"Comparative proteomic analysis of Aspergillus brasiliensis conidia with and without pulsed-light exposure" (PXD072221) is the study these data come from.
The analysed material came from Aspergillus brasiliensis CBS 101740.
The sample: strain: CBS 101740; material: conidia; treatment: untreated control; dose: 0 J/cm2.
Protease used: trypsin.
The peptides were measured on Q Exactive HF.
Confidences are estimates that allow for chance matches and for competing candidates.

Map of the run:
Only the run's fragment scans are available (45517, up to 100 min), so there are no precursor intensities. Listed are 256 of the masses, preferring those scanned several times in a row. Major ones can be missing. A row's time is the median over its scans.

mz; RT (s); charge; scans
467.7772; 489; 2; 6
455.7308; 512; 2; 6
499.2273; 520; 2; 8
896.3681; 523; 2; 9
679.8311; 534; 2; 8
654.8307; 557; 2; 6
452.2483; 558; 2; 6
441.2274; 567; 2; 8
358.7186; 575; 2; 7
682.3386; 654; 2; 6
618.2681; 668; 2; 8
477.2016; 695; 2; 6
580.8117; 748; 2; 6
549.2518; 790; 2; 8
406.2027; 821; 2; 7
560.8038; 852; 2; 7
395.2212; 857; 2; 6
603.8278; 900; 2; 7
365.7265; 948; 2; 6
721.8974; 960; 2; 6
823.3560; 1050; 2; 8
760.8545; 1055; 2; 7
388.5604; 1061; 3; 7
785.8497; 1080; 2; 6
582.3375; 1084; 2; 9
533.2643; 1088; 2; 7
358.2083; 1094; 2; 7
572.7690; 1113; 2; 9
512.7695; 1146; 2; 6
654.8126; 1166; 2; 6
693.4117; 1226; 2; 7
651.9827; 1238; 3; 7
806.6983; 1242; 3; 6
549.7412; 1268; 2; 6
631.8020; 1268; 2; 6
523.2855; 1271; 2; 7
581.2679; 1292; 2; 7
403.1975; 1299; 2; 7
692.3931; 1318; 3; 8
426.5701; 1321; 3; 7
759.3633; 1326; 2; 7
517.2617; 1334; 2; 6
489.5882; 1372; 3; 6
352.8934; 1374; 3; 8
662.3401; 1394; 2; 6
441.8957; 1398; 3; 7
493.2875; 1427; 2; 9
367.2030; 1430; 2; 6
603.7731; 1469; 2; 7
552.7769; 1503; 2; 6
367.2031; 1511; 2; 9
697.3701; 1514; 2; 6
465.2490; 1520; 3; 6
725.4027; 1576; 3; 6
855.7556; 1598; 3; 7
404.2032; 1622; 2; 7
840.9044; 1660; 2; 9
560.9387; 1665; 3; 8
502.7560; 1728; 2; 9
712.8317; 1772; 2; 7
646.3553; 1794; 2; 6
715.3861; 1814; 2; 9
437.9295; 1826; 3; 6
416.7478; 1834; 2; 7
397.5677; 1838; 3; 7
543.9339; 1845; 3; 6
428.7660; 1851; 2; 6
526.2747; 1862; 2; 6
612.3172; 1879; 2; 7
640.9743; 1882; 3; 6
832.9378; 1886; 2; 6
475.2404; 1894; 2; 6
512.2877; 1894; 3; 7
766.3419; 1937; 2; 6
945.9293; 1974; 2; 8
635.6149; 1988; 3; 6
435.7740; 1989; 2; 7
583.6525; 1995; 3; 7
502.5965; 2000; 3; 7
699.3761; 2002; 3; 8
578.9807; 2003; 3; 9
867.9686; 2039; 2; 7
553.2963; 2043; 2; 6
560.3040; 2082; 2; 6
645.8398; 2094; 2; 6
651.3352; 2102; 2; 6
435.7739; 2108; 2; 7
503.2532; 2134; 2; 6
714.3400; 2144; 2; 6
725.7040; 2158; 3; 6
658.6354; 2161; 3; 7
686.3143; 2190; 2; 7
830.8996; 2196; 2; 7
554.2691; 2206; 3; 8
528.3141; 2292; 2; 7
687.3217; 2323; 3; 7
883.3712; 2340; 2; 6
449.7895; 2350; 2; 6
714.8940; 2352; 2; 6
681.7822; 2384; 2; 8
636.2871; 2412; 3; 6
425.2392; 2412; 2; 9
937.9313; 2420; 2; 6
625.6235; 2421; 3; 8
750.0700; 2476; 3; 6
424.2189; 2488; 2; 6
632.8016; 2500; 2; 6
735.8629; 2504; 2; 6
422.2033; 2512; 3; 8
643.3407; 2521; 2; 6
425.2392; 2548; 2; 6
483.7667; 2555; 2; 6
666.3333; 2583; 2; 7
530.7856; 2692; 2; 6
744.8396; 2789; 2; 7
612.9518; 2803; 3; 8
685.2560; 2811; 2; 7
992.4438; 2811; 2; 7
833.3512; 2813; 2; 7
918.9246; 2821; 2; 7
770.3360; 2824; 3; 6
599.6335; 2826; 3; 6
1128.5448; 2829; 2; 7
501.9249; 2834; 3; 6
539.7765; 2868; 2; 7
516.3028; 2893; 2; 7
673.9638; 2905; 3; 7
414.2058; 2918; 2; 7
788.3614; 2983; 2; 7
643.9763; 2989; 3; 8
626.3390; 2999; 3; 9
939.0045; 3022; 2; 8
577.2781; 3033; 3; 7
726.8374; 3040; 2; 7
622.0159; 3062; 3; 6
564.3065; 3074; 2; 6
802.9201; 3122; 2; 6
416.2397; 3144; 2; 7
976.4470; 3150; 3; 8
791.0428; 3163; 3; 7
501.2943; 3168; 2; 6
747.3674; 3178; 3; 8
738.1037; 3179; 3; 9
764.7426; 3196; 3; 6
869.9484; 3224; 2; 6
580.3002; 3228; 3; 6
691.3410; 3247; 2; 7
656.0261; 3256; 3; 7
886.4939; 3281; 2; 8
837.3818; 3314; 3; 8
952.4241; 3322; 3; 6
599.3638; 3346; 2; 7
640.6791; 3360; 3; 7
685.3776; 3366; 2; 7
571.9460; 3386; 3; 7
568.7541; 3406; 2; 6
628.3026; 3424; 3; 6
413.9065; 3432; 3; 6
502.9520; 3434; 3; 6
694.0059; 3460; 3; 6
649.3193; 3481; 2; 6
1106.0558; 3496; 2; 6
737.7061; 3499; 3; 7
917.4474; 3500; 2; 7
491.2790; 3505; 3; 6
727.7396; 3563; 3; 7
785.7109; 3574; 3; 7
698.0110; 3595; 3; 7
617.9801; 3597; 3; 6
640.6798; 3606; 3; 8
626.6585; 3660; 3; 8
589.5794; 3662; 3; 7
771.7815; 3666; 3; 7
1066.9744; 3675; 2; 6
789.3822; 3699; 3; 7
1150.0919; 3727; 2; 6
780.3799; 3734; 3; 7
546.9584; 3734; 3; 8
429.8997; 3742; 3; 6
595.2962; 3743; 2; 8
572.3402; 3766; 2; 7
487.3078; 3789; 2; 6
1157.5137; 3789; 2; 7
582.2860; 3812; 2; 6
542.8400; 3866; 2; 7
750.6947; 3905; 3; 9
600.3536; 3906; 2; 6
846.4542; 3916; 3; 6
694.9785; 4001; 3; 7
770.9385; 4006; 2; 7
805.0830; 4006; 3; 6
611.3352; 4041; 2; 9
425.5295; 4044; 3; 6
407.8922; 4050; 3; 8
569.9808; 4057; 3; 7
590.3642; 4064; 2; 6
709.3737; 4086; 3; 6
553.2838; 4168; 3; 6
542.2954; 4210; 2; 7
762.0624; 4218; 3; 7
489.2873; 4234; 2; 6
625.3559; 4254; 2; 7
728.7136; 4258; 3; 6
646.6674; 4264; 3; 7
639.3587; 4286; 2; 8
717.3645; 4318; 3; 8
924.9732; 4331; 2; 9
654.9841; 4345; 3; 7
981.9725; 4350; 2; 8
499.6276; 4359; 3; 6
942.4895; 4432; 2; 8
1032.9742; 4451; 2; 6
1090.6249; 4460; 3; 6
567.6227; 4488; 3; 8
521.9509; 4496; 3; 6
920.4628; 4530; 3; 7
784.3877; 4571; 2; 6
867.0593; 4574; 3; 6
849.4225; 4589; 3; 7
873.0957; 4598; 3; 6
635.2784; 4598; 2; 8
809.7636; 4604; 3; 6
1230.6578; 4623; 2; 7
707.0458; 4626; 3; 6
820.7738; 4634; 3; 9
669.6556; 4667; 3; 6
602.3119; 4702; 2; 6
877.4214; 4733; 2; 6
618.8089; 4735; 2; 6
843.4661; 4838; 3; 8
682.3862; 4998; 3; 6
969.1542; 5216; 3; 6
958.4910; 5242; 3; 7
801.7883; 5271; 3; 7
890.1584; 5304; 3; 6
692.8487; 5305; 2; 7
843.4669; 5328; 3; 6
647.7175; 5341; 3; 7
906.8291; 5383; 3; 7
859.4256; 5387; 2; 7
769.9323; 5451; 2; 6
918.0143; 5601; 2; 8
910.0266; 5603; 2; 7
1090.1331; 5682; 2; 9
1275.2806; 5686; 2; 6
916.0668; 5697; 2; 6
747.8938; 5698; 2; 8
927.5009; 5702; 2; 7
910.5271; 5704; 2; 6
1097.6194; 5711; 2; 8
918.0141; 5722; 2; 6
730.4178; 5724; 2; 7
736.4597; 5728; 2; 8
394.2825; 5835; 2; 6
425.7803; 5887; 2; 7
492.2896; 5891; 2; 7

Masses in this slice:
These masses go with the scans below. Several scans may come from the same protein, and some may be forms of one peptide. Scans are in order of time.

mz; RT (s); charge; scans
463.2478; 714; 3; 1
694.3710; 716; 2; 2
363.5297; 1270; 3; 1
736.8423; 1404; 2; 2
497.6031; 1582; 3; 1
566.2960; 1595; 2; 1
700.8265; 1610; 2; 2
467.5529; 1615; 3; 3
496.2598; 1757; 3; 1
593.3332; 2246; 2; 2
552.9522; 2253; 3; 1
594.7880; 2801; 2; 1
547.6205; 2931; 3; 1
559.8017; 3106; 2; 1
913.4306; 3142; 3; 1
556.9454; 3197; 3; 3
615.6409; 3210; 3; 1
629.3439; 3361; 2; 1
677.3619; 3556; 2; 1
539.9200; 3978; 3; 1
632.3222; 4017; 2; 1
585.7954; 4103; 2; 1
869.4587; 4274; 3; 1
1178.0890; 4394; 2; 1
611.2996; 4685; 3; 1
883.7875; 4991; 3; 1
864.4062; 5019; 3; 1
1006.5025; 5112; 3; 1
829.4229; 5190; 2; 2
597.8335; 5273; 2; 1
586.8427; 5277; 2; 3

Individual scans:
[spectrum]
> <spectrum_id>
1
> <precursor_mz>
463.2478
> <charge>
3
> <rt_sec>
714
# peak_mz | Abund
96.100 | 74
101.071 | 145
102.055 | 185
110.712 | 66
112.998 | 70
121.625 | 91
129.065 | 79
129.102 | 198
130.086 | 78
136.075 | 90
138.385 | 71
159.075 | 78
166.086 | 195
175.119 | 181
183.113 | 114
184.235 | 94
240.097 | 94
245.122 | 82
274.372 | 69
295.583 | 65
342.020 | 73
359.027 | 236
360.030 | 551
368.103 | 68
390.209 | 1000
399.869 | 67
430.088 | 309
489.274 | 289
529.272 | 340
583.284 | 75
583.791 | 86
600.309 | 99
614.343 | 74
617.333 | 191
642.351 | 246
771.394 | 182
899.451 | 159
Annotation:
m/z 101.071: Q immonium
m/z 102.055: E immonium
m/z 129.065: int AG
m/z 159.075: int SA
m/z 175.119: y1
m/z 245.122: y2-17
m/z 390.209: y4
m/z 489.274: y5
m/z 529.272: b6
m/z 600.309: y6-17
m/z 617.333: y6
m/z 642.351: b7
m/z 771.394: b8
m/z 899.451: b9
Suggested sequence: KGQSAGLEQVGASR
Certainty: 90%

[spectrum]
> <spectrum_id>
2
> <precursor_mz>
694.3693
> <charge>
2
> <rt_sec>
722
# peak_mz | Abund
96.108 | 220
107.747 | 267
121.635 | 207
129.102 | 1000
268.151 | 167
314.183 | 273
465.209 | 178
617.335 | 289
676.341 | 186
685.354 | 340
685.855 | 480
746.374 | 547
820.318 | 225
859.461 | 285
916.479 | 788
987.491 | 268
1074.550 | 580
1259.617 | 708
Annotation:
m/z 314.183: b3
m/z 617.335: y6
m/z 685.354: p-18^2
m/z 685.855: p-17^2
m/z 746.374: y7
m/z 859.461: y8
m/z 916.479: y9
m/z 1074.550: y11
m/z 1259.617: y13
Suggested sequence: KGQSAGLEQVGASR
Certainty: 90%

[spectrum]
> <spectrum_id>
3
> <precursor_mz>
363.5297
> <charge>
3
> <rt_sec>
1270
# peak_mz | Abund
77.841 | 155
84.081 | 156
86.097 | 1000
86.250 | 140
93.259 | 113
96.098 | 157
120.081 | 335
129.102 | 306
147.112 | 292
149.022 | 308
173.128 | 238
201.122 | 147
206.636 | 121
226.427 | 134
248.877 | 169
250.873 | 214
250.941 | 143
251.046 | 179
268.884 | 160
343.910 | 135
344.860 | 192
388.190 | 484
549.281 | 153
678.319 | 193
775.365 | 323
Annotation:
m/z 84.081: K-17 immonium
m/z 86.097: L/I immonium
m/z 129.102: y1-18
m/z 147.112: y1
m/z 173.128: int TV-28
m/z 201.122: int TV
m/z 388.190: y6^2
m/z 549.281: y4
m/z 678.319: y5
m/z 775.365: y6
Suggested sequence: LTVPEDMRK
Certainty: 80%

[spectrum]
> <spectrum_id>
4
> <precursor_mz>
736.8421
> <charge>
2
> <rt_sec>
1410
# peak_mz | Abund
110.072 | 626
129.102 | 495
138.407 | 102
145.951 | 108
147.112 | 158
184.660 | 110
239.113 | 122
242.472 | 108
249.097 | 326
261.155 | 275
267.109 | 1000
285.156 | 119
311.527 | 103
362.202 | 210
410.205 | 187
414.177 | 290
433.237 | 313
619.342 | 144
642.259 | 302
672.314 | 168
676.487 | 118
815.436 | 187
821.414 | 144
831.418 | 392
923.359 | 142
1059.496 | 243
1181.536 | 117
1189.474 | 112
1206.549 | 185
Annotation:
m/z 110.072: H immonium
m/z 129.102: y1-18
m/z 147.112: y1
m/z 239.113: a2
m/z 249.097: b2-18
m/z 261.155: y2
m/z 267.109: b2
m/z 362.202: y3
m/z 414.177: b3
m/z 433.237: y4
m/z 619.342: y6
m/z 642.259: b5
m/z 672.314: y12^2
m/z 831.418: y8
m/z 923.359: b8-18
m/z 1059.496: y10
Suggested sequence: (ac)-SHFNNPDSVATNK
Certainty: 99%

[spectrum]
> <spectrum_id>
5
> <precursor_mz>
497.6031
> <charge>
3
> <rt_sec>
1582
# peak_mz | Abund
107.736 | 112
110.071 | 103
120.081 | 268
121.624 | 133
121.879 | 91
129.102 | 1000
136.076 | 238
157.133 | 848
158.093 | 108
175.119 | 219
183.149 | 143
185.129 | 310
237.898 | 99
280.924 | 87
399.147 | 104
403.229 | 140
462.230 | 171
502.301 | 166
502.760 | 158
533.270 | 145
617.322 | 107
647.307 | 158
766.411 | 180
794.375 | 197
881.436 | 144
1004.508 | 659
Annotation:
m/z 120.081: F immonium
m/z 157.133: a2
m/z 158.093: y1-17
m/z 175.119: y1
m/z 185.129: b2
m/z 462.230: y4
m/z 502.760: y9^2
m/z 533.270: y5
m/z 647.307: y6
m/z 794.375: y7
m/z 1004.508: y9
Suggested sequence: ALSSKPIFNAGTER
Certainty: 99%

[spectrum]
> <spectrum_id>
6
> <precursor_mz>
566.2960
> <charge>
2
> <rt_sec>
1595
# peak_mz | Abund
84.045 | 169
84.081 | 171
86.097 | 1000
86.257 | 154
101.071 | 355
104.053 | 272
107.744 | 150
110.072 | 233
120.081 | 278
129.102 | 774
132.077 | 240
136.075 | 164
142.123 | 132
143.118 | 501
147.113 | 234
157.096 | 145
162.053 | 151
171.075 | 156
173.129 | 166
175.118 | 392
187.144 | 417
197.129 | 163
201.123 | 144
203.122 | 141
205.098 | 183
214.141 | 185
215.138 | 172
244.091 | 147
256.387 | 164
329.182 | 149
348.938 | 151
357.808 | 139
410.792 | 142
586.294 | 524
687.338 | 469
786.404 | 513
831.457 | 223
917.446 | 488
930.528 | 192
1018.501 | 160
Annotation:
m/z 84.045: E-18 immonium
m/z 86.097: L/I immonium
m/z 101.071: Q immonium
m/z 104.053: M immonium
m/z 173.129: int VT-28
m/z 175.118: y1
m/z 187.144: a2
m/z 197.129: b2-18
m/z 201.123: int VT
m/z 215.138: b2
m/z 586.294: y5
m/z 687.338: y6
m/z 786.404: y7
m/z 917.446: y8
m/z 1018.501: y9
Suggested sequence: ITMVTPQGER
Certainty: 99%

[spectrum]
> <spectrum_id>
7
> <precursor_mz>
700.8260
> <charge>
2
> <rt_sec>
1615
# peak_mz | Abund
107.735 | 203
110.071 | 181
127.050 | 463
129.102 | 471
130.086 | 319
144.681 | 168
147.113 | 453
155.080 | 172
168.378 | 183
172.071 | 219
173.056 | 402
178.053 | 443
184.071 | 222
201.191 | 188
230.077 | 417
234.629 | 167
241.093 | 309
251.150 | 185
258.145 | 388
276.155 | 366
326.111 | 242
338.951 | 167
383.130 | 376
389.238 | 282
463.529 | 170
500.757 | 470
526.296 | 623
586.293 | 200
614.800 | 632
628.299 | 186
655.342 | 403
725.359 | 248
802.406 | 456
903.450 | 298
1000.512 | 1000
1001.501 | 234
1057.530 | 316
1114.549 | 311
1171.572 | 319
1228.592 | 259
Annotation:
m/z 110.071: H immonium
m/z 129.102: y1-18
m/z 130.086: y1-17
m/z 147.113: y1
m/z 155.080: int GP
m/z 172.071: int GGG
m/z 173.056: b2
m/z 230.077: b3
m/z 251.150: int HL
m/z 258.145: y2-18
m/z 276.155: y2
m/z 326.111: b5-18
m/z 383.130: b6-18
m/z 389.238: y3
m/z 500.757: y8^2
m/z 526.296: y4
m/z 586.293: y11^2
m/z 614.800: y12^2
m/z 655.342: y5
m/z 725.359: int PTFEHL
m/z 802.406: y6
m/z 903.450: y7
m/z 1000.512: y8
m/z 1057.530: y9
m/z 1114.549: y10
m/z 1171.572: y11
m/z 1228.592: y12
Suggested sequence: GDGGGGPTFEHLEK
Certainty: 99%

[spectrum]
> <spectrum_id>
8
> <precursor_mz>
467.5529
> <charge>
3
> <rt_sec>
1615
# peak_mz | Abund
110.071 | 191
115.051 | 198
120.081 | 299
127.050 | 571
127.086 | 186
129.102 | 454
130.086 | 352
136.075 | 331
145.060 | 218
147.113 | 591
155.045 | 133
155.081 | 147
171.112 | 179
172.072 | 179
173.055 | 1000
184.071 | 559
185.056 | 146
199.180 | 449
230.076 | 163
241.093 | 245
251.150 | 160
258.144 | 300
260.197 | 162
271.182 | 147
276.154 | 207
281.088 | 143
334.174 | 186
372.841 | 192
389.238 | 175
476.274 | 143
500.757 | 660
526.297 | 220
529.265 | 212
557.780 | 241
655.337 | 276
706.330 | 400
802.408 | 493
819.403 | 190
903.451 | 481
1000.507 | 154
Same neutral mass as scan 7, at another charge and at about the same time. Shared peaks include scan 7's y2, y3, y4, y5, y6, y7, y8 and y8^2.
Annotation:
m/z 110.071: H immonium
m/z 115.051: int GG
m/z 120.081: F immonium
m/z 127.086: int GP-28
m/z 129.102: y1-18
m/z 130.086: y1-17
m/z 145.060: a2
m/z 147.113: y1
m/z 155.045: b2-18
m/z 155.081: int GP
m/z 172.072: int GGG
m/z 173.055: b2
m/z 230.076: b3
m/z 251.150: int HL
m/z 258.144: y2-18
m/z 276.154: y2
m/z 389.238: y3
m/z 500.757: y8^2
m/z 526.297: y4
m/z 529.265: y9^2
m/z 557.780: y10^2
m/z 655.337: y5
m/z 802.408: y6
m/z 903.451: y7
m/z 1000.507: y8
Suggested sequence: GDGGGGPTFEHLEK
Certainty: 99%

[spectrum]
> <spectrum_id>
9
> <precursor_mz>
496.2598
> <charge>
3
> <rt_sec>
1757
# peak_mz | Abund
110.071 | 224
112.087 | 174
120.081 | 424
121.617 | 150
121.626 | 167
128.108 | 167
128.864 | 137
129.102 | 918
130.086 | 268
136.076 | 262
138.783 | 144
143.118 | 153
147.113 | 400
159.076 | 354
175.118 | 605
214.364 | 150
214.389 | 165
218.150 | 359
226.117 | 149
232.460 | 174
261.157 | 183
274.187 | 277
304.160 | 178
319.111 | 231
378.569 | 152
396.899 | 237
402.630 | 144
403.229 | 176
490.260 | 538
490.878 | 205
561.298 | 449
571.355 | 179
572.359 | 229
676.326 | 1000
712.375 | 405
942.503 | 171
Annotation:
m/z 110.071: H immonium
m/z 112.087: R-17 immonium
m/z 120.081: F immonium
m/z 175.118: y1
m/z 304.160: y2
m/z 403.229: y3
m/z 490.260: y4
m/z 561.298: y5
m/z 676.326: y6
m/z 712.375: b6
Suggested sequence: KHIFDAVDASVER
Certainty: 99%

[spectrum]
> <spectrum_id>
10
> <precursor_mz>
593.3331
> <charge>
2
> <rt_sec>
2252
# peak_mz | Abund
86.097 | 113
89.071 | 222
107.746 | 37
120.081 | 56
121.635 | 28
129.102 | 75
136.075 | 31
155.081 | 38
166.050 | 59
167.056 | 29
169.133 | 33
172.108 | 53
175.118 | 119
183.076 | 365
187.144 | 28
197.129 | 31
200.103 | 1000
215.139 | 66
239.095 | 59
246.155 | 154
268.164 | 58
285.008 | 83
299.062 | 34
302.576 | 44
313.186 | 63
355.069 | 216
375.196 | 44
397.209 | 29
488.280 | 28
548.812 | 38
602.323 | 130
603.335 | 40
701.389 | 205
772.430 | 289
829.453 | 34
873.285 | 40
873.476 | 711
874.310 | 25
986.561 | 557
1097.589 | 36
Annotation:
m/z 86.097: L/I immonium
m/z 172.108: a2
m/z 175.118: y1
m/z 183.076: b2-17
m/z 187.144: int IT-28
m/z 197.129: int IT-18
m/z 200.103: b2
m/z 215.139: int IT
m/z 246.155: y2
m/z 313.186: b3
m/z 375.196: y3
m/z 397.209: b4-17
m/z 488.280: y4
m/z 548.812: y10-18^2
m/z 602.323: y5
m/z 701.389: y6
m/z 772.430: y7
m/z 873.476: y8
m/z 986.561: y9
m/z 1097.589: y10-17
Suggested sequence: AQITAVNLEAR
Certainty: 99%

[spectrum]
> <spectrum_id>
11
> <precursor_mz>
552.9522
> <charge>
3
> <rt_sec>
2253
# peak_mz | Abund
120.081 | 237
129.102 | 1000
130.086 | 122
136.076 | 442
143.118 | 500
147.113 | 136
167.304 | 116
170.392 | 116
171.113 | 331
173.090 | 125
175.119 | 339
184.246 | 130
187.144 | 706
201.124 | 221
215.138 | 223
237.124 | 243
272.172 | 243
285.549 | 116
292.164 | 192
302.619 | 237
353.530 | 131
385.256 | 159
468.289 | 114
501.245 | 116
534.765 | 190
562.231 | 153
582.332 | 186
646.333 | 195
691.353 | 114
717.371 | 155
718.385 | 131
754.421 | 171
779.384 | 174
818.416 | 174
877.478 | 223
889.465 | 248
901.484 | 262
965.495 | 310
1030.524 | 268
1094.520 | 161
Annotation:
m/z 120.081: F immonium
m/z 136.076: Y immonium
m/z 143.118: a2
m/z 171.113: b2
m/z 175.119: y1
m/z 272.172: y2
m/z 385.256: y3
m/z 468.289: y4-64
m/z 582.332: y5-64
m/z 646.333: y5
m/z 717.371: y6
m/z 754.421: y7-64
m/z 779.384: y13^2
m/z 818.416: y7
m/z 901.484: y8-64
m/z 965.495: y8
m/z 1094.520: y9
Suggested sequence: VATYKEFTANM(ox)LPR
Certainty: 99%

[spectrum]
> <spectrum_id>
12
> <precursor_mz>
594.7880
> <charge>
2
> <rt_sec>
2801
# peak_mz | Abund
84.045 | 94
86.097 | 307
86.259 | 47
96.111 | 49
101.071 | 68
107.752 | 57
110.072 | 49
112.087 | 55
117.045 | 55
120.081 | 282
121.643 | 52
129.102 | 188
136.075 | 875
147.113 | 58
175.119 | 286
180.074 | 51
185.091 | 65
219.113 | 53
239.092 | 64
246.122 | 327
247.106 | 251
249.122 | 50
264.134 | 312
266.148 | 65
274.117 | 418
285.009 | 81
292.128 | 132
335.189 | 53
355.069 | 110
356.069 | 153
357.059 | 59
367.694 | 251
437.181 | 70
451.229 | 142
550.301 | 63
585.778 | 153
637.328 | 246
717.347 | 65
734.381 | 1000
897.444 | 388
Annotation:
m/z 84.045: E-18 immonium
m/z 101.071: a1
m/z 112.087: R-17 immonium
m/z 120.081: F immonium
m/z 136.075: Y immonium
m/z 175.119: y1
m/z 185.091: int PS
m/z 264.134: a2
m/z 274.117: b2-18
m/z 292.128: b2
m/z 367.694: y6^2
m/z 437.181: b3-18
m/z 451.229: y3
m/z 550.301: y4
m/z 585.778: p-18^2
m/z 637.328: y5
m/z 734.381: y6
m/z 897.444: y7
Suggested sequence: QYYPSVFER
Certainty: 99%

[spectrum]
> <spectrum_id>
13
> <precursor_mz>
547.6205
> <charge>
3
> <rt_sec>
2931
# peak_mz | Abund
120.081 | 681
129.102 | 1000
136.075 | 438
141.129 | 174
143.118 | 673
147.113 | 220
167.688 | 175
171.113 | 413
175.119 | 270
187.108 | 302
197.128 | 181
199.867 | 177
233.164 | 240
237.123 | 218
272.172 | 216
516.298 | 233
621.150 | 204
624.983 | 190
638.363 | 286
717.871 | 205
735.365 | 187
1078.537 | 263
Relative to scan 11, this peptide measures about 16.00 Da lighter. Shared peaks include that scan's b2, y1 and y2. Moved by the same mass: scan 11's y9 to 1078.537.
Annotation:
m/z 120.081: F immonium
m/z 136.075: Y immonium
m/z 143.118: a2
m/z 171.113: b2
m/z 175.119: y1
m/z 272.172: y2
m/z 516.298: y4
m/z 1078.537: y9
Suggested sequence: VATYKEFTANMLPR
Certainty: 90%

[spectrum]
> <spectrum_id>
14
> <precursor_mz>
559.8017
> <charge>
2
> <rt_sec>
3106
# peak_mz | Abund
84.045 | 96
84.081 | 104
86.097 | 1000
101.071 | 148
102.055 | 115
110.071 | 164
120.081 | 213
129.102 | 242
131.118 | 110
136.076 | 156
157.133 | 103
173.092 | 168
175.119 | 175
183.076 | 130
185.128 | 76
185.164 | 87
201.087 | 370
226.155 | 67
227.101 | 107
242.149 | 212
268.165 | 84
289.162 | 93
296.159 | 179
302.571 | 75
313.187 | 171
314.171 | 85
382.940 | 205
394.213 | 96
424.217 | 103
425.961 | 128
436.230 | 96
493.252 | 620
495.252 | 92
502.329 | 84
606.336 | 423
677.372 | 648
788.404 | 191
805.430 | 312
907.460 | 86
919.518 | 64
Annotation:
m/z 84.045: E-18 immonium
m/z 86.097: L/I immonium
m/z 101.071: Q immonium
m/z 102.055: a1
m/z 120.081: F immonium
m/z 157.133: int AL-28
m/z 173.092: a2
m/z 175.119: y1
m/z 183.076: b2-18
m/z 185.128: int AL
m/z 201.087: b2
m/z 242.149: int LQ
m/z 289.162: y3
m/z 296.159: b3-18
m/z 313.187: int ALQ
m/z 314.171: b3
m/z 424.217: b4-18
m/z 436.230: y4
m/z 493.252: y5
m/z 495.252: b5-18
m/z 606.336: y6
m/z 677.372: y7
m/z 788.404: y8-17
m/z 805.430: y8
Suggested sequence: EALQALGFGGR
Certainty: 99%

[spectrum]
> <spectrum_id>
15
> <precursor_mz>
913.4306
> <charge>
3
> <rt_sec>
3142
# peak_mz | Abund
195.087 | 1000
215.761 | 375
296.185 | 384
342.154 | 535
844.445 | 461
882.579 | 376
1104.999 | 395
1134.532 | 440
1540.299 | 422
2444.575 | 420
Annotation:
m/z 195.087: b2
m/z 342.154: b3
m/z 844.445: y8
m/z 1134.532: y21^2
Suggested sequence: GHFQPIGGSWVEHDTNMPSGESLVR picked at isotope +1
Certainty: 60%

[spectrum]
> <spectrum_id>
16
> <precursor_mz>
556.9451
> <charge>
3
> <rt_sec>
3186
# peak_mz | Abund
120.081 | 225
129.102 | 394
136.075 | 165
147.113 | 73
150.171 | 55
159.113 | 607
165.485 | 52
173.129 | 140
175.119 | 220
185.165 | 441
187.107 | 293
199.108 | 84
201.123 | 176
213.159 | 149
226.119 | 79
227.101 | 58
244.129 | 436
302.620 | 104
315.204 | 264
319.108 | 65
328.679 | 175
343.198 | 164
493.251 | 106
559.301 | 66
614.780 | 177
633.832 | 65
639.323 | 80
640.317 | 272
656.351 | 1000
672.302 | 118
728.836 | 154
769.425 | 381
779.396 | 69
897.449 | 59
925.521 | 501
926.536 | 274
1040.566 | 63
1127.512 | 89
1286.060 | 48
Annotation:
m/z 120.081: F immonium
m/z 175.119: y1
m/z 185.165: a2
m/z 213.159: b2
m/z 493.251: y5
m/z 614.780: y11^2
m/z 639.323: b6-18
m/z 640.317: y6
m/z 672.302: y12^2
m/z 728.836: y13^2
m/z 897.449: y8
m/z 1127.512: y10
Suggested sequence: IVLDTDDKEFGGFGR
Certainty: 99%
Probable co-eluting peptide: SVGVLPPTWR [z=2] - b2 187.107, b3 244.129, b4 343.198, y4 559.301, y5 656.351, y8 925.521

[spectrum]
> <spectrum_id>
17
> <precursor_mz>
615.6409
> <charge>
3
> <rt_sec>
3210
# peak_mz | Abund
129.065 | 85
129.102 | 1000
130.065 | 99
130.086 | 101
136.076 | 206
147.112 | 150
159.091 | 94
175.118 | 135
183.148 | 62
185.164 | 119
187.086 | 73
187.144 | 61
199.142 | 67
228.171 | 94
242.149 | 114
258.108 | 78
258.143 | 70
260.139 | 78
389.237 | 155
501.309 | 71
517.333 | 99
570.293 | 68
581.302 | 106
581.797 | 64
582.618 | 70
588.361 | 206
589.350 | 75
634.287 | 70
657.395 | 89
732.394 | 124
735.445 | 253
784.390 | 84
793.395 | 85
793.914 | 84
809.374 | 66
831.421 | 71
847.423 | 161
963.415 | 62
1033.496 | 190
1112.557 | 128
Annotation:
m/z 129.102: y1-18
m/z 130.086: y1-17
m/z 147.112: y1
m/z 228.171: b2
m/z 258.143: y2-18
m/z 389.237: y3
m/z 517.333: y4
m/z 582.618: y15^3
m/z 588.361: y5
m/z 634.287: b6
m/z 735.445: y6
m/z 809.374: y14^2
m/z 963.415: b9
m/z 1112.557: y9
Suggested sequence: VKM(ox)GDSVDDFFAKLEK
Certainty: 99%

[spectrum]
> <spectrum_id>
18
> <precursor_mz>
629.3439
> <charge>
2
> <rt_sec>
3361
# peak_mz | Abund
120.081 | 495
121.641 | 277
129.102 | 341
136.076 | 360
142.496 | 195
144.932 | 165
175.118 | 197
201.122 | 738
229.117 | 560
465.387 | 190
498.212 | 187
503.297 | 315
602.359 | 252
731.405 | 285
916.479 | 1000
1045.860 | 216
Annotation:
m/z 175.118: y1
m/z 201.122: a2
m/z 229.117: b2
m/z 602.359: y6
m/z 731.405: y7
m/z 916.479: y9
Suggested sequence: DLIGQEVTIGGR
Certainty: 99%

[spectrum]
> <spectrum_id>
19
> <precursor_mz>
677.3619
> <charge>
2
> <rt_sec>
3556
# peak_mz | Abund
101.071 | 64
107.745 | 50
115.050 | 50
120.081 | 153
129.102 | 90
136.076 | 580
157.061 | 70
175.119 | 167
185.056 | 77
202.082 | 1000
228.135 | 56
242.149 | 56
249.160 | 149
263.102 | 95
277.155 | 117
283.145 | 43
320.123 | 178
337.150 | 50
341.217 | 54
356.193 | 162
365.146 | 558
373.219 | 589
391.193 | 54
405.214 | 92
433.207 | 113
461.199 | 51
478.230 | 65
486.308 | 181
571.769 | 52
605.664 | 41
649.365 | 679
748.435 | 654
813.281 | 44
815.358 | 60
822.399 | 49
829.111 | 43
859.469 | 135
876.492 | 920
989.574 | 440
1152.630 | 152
Annotation:
m/z 101.071: Q immonium
m/z 136.076: Y immonium
m/z 175.119: y1
m/z 185.056: b2-17
m/z 202.082: b2
m/z 228.135: int QV
m/z 242.149: int LQ
m/z 249.160: int YL-28
m/z 277.155: int YL
m/z 337.150: a3
m/z 341.217: int LQV
m/z 356.193: y3-17
m/z 365.146: b3
m/z 373.219: y3
m/z 405.214: int YLQ
m/z 461.199: b4-17
m/z 478.230: b4
m/z 486.308: y4
m/z 649.365: y5
m/z 748.435: y6
m/z 859.469: y7-17
m/z 876.492: y7
m/z 989.574: y8
m/z 1152.630: y9
Suggested sequence: SNYLQVYIPTR
Certainty: 99%

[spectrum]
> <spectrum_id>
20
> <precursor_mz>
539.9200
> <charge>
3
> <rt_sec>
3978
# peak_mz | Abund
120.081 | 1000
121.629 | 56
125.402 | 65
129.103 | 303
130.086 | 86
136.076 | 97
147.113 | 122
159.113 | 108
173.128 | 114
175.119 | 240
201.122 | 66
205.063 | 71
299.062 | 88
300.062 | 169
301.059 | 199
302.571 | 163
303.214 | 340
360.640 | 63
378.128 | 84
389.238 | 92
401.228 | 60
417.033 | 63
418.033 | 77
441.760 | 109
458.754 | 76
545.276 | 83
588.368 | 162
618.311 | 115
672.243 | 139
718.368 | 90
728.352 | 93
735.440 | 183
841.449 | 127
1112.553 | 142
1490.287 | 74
Compared with scan 17, this peptide measures about 227.16 Da lighter. Recurring here: scan 17's y1, y3, y5, y6 and y9.
Annotation:
m/z 120.081: F immonium
m/z 129.103: y1-18
m/z 130.086: y1-17
m/z 147.113: y1
m/z 205.063: b2
m/z 378.128: int DDF
m/z 389.238: y3
m/z 441.760: y7^2
m/z 588.368: y5
m/z 672.243: b7-64
m/z 735.440: y6
m/z 1112.553: y9
Suggested sequence: M(ox)GDSVDDFFAKLEK
Certainty: 99%

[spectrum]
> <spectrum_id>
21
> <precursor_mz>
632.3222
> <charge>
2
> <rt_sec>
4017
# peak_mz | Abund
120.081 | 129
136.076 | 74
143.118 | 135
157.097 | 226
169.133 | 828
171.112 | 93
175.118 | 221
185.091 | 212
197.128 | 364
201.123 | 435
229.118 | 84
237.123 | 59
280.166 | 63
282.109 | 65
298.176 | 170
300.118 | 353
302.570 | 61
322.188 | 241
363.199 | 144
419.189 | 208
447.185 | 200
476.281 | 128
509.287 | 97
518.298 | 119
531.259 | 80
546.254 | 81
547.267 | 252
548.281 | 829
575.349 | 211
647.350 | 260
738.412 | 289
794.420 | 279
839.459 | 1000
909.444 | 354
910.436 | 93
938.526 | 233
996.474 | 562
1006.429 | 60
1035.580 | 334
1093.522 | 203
Annotation:
m/z 120.081: F immonium
m/z 143.118: a2
m/z 171.112: b2
m/z 175.118: y1
m/z 282.109: int PSD-18
m/z 300.118: int PSD
m/z 322.188: y2
m/z 447.185: int PSDF
m/z 531.259: y4-17
m/z 546.254: int PSDFV
m/z 547.267: y9^2
m/z 548.281: y4
m/z 647.350: y5
m/z 794.420: y6
m/z 909.444: y7
m/z 996.474: y8
m/z 1093.522: y9
Suggested sequence: VAPSDFVPEFR
Certainty: 99%
Probable co-eluting peptide: DIPVTYVLSTR [z=2] - b2 229.118, y3 363.199, y4 476.281, y5 575.349, y6 738.412, y7 839.459, y8 938.526, y9 1035.580

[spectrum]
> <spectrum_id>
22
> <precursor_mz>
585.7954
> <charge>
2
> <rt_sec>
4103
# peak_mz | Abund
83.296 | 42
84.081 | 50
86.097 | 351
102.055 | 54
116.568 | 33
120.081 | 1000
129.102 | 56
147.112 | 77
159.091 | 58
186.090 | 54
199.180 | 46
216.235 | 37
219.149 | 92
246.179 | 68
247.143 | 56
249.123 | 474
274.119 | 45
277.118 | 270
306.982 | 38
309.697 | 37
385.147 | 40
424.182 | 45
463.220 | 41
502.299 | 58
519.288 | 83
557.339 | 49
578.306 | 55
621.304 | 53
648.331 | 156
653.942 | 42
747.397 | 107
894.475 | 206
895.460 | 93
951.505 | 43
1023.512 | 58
Annotation:
m/z 84.081: K-17 immonium
m/z 102.055: E immonium
m/z 120.081: F immonium
m/z 129.102: y1-18
m/z 147.112: y1
m/z 159.091: W immonium
m/z 219.149: int FV-28
m/z 246.179: y2
m/z 247.143: int FV
m/z 249.123: a2
m/z 274.119: int SW
m/z 277.118: b2
m/z 424.182: b3
m/z 519.288: y4
m/z 648.331: y5
m/z 747.397: y6
m/z 894.475: y7
m/z 1023.512: y8
Suggested sequence: FEFVESWVK
Certainty: 99%

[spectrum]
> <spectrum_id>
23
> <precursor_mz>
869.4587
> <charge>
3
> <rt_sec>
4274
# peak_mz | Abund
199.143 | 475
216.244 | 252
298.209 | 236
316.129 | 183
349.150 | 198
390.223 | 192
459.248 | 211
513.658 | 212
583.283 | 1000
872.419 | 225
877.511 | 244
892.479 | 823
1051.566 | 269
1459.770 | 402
Annotation:
m/z 316.129: int WE
m/z 349.150: b3
m/z 583.283: y5
m/z 892.479: y8
m/z 1051.566: y19^2
m/z 1459.770: y14
Suggested sequence: NSFGVWEITLPAKDGVPVIPHDSK
Certainty: 60%

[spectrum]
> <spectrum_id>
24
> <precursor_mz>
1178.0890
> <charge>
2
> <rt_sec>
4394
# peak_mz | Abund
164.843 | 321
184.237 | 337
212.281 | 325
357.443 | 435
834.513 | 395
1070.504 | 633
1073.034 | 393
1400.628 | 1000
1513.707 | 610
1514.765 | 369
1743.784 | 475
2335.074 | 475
Annotation:
m/z 1070.504: y10
m/z 1400.628: y14
m/z 1513.707: y15
m/z 1743.784: y17
Suggested sequence: TALQVVTELGDASPADDDITPAR
Certainty: 60%

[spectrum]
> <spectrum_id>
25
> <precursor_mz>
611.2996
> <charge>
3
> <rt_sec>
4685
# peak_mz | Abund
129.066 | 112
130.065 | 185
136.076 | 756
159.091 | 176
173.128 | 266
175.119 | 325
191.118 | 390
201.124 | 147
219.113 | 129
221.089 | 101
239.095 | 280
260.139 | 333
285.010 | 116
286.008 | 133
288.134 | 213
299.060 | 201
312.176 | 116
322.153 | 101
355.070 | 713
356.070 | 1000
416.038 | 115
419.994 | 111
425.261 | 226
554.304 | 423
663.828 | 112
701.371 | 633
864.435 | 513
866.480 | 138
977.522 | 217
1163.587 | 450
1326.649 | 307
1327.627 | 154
Annotation:
m/z 136.076: Y immonium
m/z 159.091: W immonium
m/z 175.119: y1
m/z 191.118: a2
m/z 219.113: b2
m/z 260.139: int TW-28
m/z 288.134: int TW
m/z 312.176: y2
m/z 425.261: y3
m/z 554.304: y4
m/z 663.828: y10^2
m/z 701.371: y5
m/z 864.435: y6
m/z 977.522: y7
m/z 1163.587: y9
m/z 1326.649: y10
Suggested sequence: FATWYGELYFELHR
Certainty: 99%

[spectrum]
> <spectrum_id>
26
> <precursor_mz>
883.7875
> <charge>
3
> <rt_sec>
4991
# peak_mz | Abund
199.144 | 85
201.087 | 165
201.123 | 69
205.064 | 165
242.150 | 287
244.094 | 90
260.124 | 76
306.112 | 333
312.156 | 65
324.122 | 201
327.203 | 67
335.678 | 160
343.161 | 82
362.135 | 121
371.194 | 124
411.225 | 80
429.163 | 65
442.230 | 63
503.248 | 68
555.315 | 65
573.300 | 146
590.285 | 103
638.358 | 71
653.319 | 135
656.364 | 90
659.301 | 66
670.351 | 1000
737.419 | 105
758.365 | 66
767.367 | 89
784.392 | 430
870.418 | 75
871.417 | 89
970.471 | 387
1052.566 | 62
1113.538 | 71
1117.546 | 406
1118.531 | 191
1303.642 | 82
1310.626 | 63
Annotation:
m/z 199.144: b2
m/z 201.123: int TV
m/z 244.094: int QD
m/z 327.203: b3
m/z 335.678: y6^2
m/z 343.161: int VQD
m/z 442.230: b4
m/z 503.248: int PIYE
m/z 555.315: b5
m/z 573.300: y5
m/z 590.285: int PIYES
m/z 638.358: b6-18
m/z 653.319: y6-17
m/z 656.364: b6
m/z 670.351: y6
m/z 737.419: b7-18
m/z 767.367: y7-17
m/z 784.392: y7
m/z 970.471: y8
m/z 1117.546: y9
m/z 1303.642: y11
Suggested sequence: VVQDLTVSPIYESVFWNPPATER picked at isotope +2
Certainty: 99%

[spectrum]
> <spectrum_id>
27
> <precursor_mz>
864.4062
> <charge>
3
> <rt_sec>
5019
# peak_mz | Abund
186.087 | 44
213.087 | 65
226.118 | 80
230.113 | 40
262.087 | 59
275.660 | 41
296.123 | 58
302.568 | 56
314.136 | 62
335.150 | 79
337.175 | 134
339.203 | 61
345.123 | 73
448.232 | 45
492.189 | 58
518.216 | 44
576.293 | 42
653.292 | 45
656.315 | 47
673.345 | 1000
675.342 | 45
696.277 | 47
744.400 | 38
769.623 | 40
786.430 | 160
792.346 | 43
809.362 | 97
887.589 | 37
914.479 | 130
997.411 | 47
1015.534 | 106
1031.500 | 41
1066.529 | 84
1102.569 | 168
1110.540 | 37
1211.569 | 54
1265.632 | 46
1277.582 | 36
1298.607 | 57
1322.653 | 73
Annotation:
m/z 213.087: int PD
m/z 226.118: int PQ
m/z 230.113: int TQ
m/z 262.087: b2
m/z 296.123: int PDT-18
m/z 314.136: int PDT
m/z 335.150: y2
m/z 337.175: y5^2
m/z 339.203: int QIP
m/z 345.123: b3-18
m/z 448.232: y3
m/z 492.189: b4-18
m/z 576.293: y4
m/z 656.315: y5-17
m/z 673.345: y5
m/z 696.277: b5
m/z 786.430: y6
m/z 809.362: b6
m/z 914.479: y7
m/z 1015.534: y8
m/z 1102.569: y9
m/z 1265.632: y10
m/z 1322.653: y11
Suggested sequence: C(cam)TTFWLPDTFGYSTQIPQIC(cam)R
Certainty: 99%

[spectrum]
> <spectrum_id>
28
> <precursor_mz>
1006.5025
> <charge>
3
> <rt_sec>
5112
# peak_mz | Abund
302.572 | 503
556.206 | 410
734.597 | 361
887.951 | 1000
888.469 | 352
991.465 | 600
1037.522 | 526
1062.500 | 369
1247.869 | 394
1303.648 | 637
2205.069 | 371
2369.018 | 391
Annotation:
m/z 887.951: y16^2
m/z 991.465: y9
m/z 1037.522: y19^2
m/z 1062.500: y10
m/z 1303.648: y12
Suggested sequence: IDLNDGEWADLPNFLLQAASTGNKEER picked at isotope +1
Certainty: 55%

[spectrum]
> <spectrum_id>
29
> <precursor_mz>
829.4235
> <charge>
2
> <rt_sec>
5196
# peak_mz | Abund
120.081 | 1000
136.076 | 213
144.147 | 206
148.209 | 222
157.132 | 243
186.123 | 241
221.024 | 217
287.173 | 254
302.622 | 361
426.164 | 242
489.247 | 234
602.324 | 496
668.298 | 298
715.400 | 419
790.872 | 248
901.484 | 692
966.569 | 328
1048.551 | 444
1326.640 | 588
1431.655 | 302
Annotation:
m/z 120.081: F immonium
m/z 136.076: Y immonium
m/z 157.132: a2
m/z 426.164: int FYD
m/z 602.324: y6
m/z 715.400: y7
m/z 901.484: y8
m/z 1048.551: y9
m/z 1326.640: y11
Suggested sequence: ALFYDFWIIGDAAR
Certainty: 90%

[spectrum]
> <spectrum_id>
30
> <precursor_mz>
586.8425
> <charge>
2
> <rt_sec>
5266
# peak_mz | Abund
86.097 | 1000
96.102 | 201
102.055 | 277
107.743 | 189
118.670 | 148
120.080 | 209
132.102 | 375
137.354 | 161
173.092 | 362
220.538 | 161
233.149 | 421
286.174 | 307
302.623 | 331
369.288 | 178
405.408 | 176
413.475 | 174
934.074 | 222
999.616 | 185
Annotation:
m/z 86.097: L/I immonium
m/z 102.055: E immonium
m/z 132.102: y1
m/z 173.092: b2
m/z 233.149: y2
m/z 286.174: b3
Suggested sequence: TALVLALEETL
Certainty: 90%

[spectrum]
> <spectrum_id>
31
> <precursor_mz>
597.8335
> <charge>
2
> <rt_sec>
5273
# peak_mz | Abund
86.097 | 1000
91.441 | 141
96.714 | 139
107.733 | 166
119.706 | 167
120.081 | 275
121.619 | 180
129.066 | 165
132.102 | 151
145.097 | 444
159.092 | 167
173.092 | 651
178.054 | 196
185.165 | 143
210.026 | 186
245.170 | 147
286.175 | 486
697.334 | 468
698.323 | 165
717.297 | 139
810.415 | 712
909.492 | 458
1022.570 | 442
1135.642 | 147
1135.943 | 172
Against scan 30, this peptide measures about 21.98 Da heavier. The peaks in common include scan 30's b2, b3 and y1.
Annotation:
m/z 86.097: L/I immonium
m/z 132.102: y1
m/z 145.097: a2
m/z 173.092: b2
m/z 286.175: b3
m/z 697.334: y6
m/z 810.415: y7
m/z 909.492: y8
m/z 1022.570: y9
Suggested sequence: TALVLALEETL, carrying a sodium ion in place of a proton (+21.982 Da) at an undetermined site
Certainty: 90%

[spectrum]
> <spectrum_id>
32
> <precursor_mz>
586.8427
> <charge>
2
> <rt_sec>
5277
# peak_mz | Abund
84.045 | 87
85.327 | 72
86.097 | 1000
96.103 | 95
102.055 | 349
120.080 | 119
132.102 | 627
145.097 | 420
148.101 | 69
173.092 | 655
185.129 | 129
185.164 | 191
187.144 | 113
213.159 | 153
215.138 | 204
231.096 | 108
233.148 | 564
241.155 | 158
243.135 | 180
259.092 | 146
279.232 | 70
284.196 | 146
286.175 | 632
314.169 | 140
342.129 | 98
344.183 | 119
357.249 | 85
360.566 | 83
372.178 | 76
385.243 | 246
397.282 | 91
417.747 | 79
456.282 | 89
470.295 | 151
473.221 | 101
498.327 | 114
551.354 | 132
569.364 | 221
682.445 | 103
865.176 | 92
Same precursor as scan 30 and at about the same time. The peaks in common include scan 30's b2, b3, y1 and y2.
Annotation:
m/z 84.045: E-18 immonium
m/z 86.097: L/I immonium
m/z 102.055: E immonium
m/z 132.102: y1
m/z 145.097: a2
m/z 173.092: b2
m/z 185.129: int AL
m/z 185.164: int LV-28
m/z 213.159: int LV
m/z 215.138: y2-18
m/z 231.096: int ET
m/z 233.148: y2
m/z 243.135: int LE
m/z 259.092: int EE
m/z 284.196: int ALV
m/z 286.175: b3
m/z 314.169: int ALE
m/z 344.183: y3-18
m/z 357.249: a4
m/z 372.178: int LEE
m/z 385.243: b4
m/z 397.282: int ALVL
m/z 473.221: y4-18
m/z 498.327: b5
m/z 551.354: b6-18
m/z 569.364: b6
m/z 682.445: b7
Suggested sequence: TALVLALEETL
Certainty: 99%

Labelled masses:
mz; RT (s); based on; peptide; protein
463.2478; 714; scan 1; KGQSAGLEQVGASR; Uncharacterized protein (A0A1L9US92)
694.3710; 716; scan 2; KGQSAGLEQVGASR; Uncharacterized protein (A0A1L9US92)
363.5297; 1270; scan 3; LTVPEDMRK (uncertain); Alpha-mannosidase (A0A1L9UVH3), if the peptide is right
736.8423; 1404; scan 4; (ac)-SHFNNPDSVATNK; Uncharacterized protein (A0A1L9US92)
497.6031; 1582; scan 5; ALSSKPIFNAGTER; C2 domain-containing protein (A0A1L9UH36)
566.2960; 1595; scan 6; ITMVTPQGER; 1,4-alpha-glucan-branching enzyme (A0A1L9UZT2)
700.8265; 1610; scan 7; GDGGGGPTFEHLEK; Alpha-mannosidase (A0A1L9UVH3)
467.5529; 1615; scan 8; GDGGGGPTFEHLEK; Alpha-mannosidase (A0A1L9UVH3)
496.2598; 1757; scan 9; KHIFDAVDASVER; NADP-dependent oxidoreductase domain-containing protein (A0A1L9UHC3)
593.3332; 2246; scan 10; AQITAVNLEAR; Alpha-mannosidase (A0A1L9UVH3)
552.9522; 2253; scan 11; VATYKEFTANM(ox)LPR; 1,4-alpha-glucan-branching enzyme (A0A1L9UZT2)
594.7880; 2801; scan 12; QYYPSVFER; Alpha-mannosidase (A0A1L9UVH3)
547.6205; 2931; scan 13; VATYKEFTANMLPR; 1,4-alpha-glucan-branching enzyme (A0A1L9UZT2)
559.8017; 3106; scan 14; EALQALGFGGR; Alpha-mannosidase (A0A1L9UVH3)
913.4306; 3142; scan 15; GHFQPIGGSWVEHDTNMPSGESLVR picked at isotope +1 (uncertain); Alpha-mannosidase (A0A1L9UVH3), if the peptide is right
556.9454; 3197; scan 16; IVLDTDDKEFGGFGR; 1,4-alpha-glucan-branching enzyme (A0A1L9UZT2)
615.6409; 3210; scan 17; VKM(ox)GDSVDDFFAKLEK; Alpha-mannosidase (A0A1L9UVH3)
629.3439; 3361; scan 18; DLIGQEVTIGGR; Importin N-terminal domain-containing protein (A0A1L9V1T6)
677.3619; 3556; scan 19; SNYLQVYIPTR; 1,4-alpha-glucan-branching enzyme (A0A1L9UZT2)
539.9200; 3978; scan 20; M(ox)GDSVDDFFAKLEK; Alpha-mannosidase (A0A1L9UVH3)
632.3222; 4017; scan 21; VAPSDFVPEFR; Uncharacterized protein (A0A1L9US92)
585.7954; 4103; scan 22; FEFVESWVK; 1,4-alpha-glucan-branching enzyme (A0A1L9UZT2)
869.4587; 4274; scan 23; NSFGVWEITLPAKDGVPVIPHDSK (uncertain); 1,4-alpha-glucan-branching enzyme (A0A1L9UZT2), if the peptide is right
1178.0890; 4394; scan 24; TALQVVTELGDASPADDDITPAR (uncertain); Importin N-terminal domain-containing protein (A0A1L9V1T6), if the peptide is right
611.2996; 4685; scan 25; FATWYGELYFELHR; Alpha-mannosidase (A0A1L9UVH3)
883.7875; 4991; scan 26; VVQDLTVSPIYESVFWNPPATER picked at isotope +2; 1,4-alpha-glucan-branching enzyme (A0A1L9UZT2)
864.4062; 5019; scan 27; C(cam)TTFWLPDTFGYSTQIPQIC(cam)R; Alpha-mannosidase (A0A1L9UVH3)
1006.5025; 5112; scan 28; IDLNDGEWADLPNFLLQAASTGNKEER picked at isotope +1 (uncertain); Importin N-terminal domain-containing protein (A0A1L9V1T6), if the peptide is right
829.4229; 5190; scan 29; ALFYDFWIIGDAAR; Alpha-mannosidase (A0A1L9UVH3)
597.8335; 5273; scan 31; TALVLALEETL plus a sodium ion in place of a proton (+21.982 Da), site not determined; 1,4-alpha-glucan-branching enzyme (A0A1L9UZT2)
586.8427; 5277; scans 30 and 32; TALVLALEETL; 1,4-alpha-glucan-branching enzyme (A0A1L9UZT2)

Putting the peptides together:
- Scans 1, 2, 4 and 21: 3 peptides of Uncharacterized protein (ASPBRDRAFT_452865, A0A1L9US92). These scans cover residues 2-14, 39-49 and 131-144 of its 205 residues.
- Scans 6, 11, 13, 16, 19, 22, 26, 30, 31 and 32: 7 peptides of 1,4-alpha-glucan-branching enzyme (ASPBRDRAFT_165825, A0A1L9UZT2). These scans cover residues 38-46, 132-141, 152-174, 204-217, 639-653 and 671-692 of its 692 residues. Scan 23 may belong here too.
- Scans 7, 8, 10, 12, 14, 17, 20, 25, 27 and 29: 9 peptides of Alpha-mannosidase (ASPBRDRAFT_115517, A0A1L9UVH3). These scans cover residues 198-222, 339-347, 396-416, 493-506, 523-538, 546-559 and 650-660 of its 1089 residues. Scans 3 and 15 may belong here too.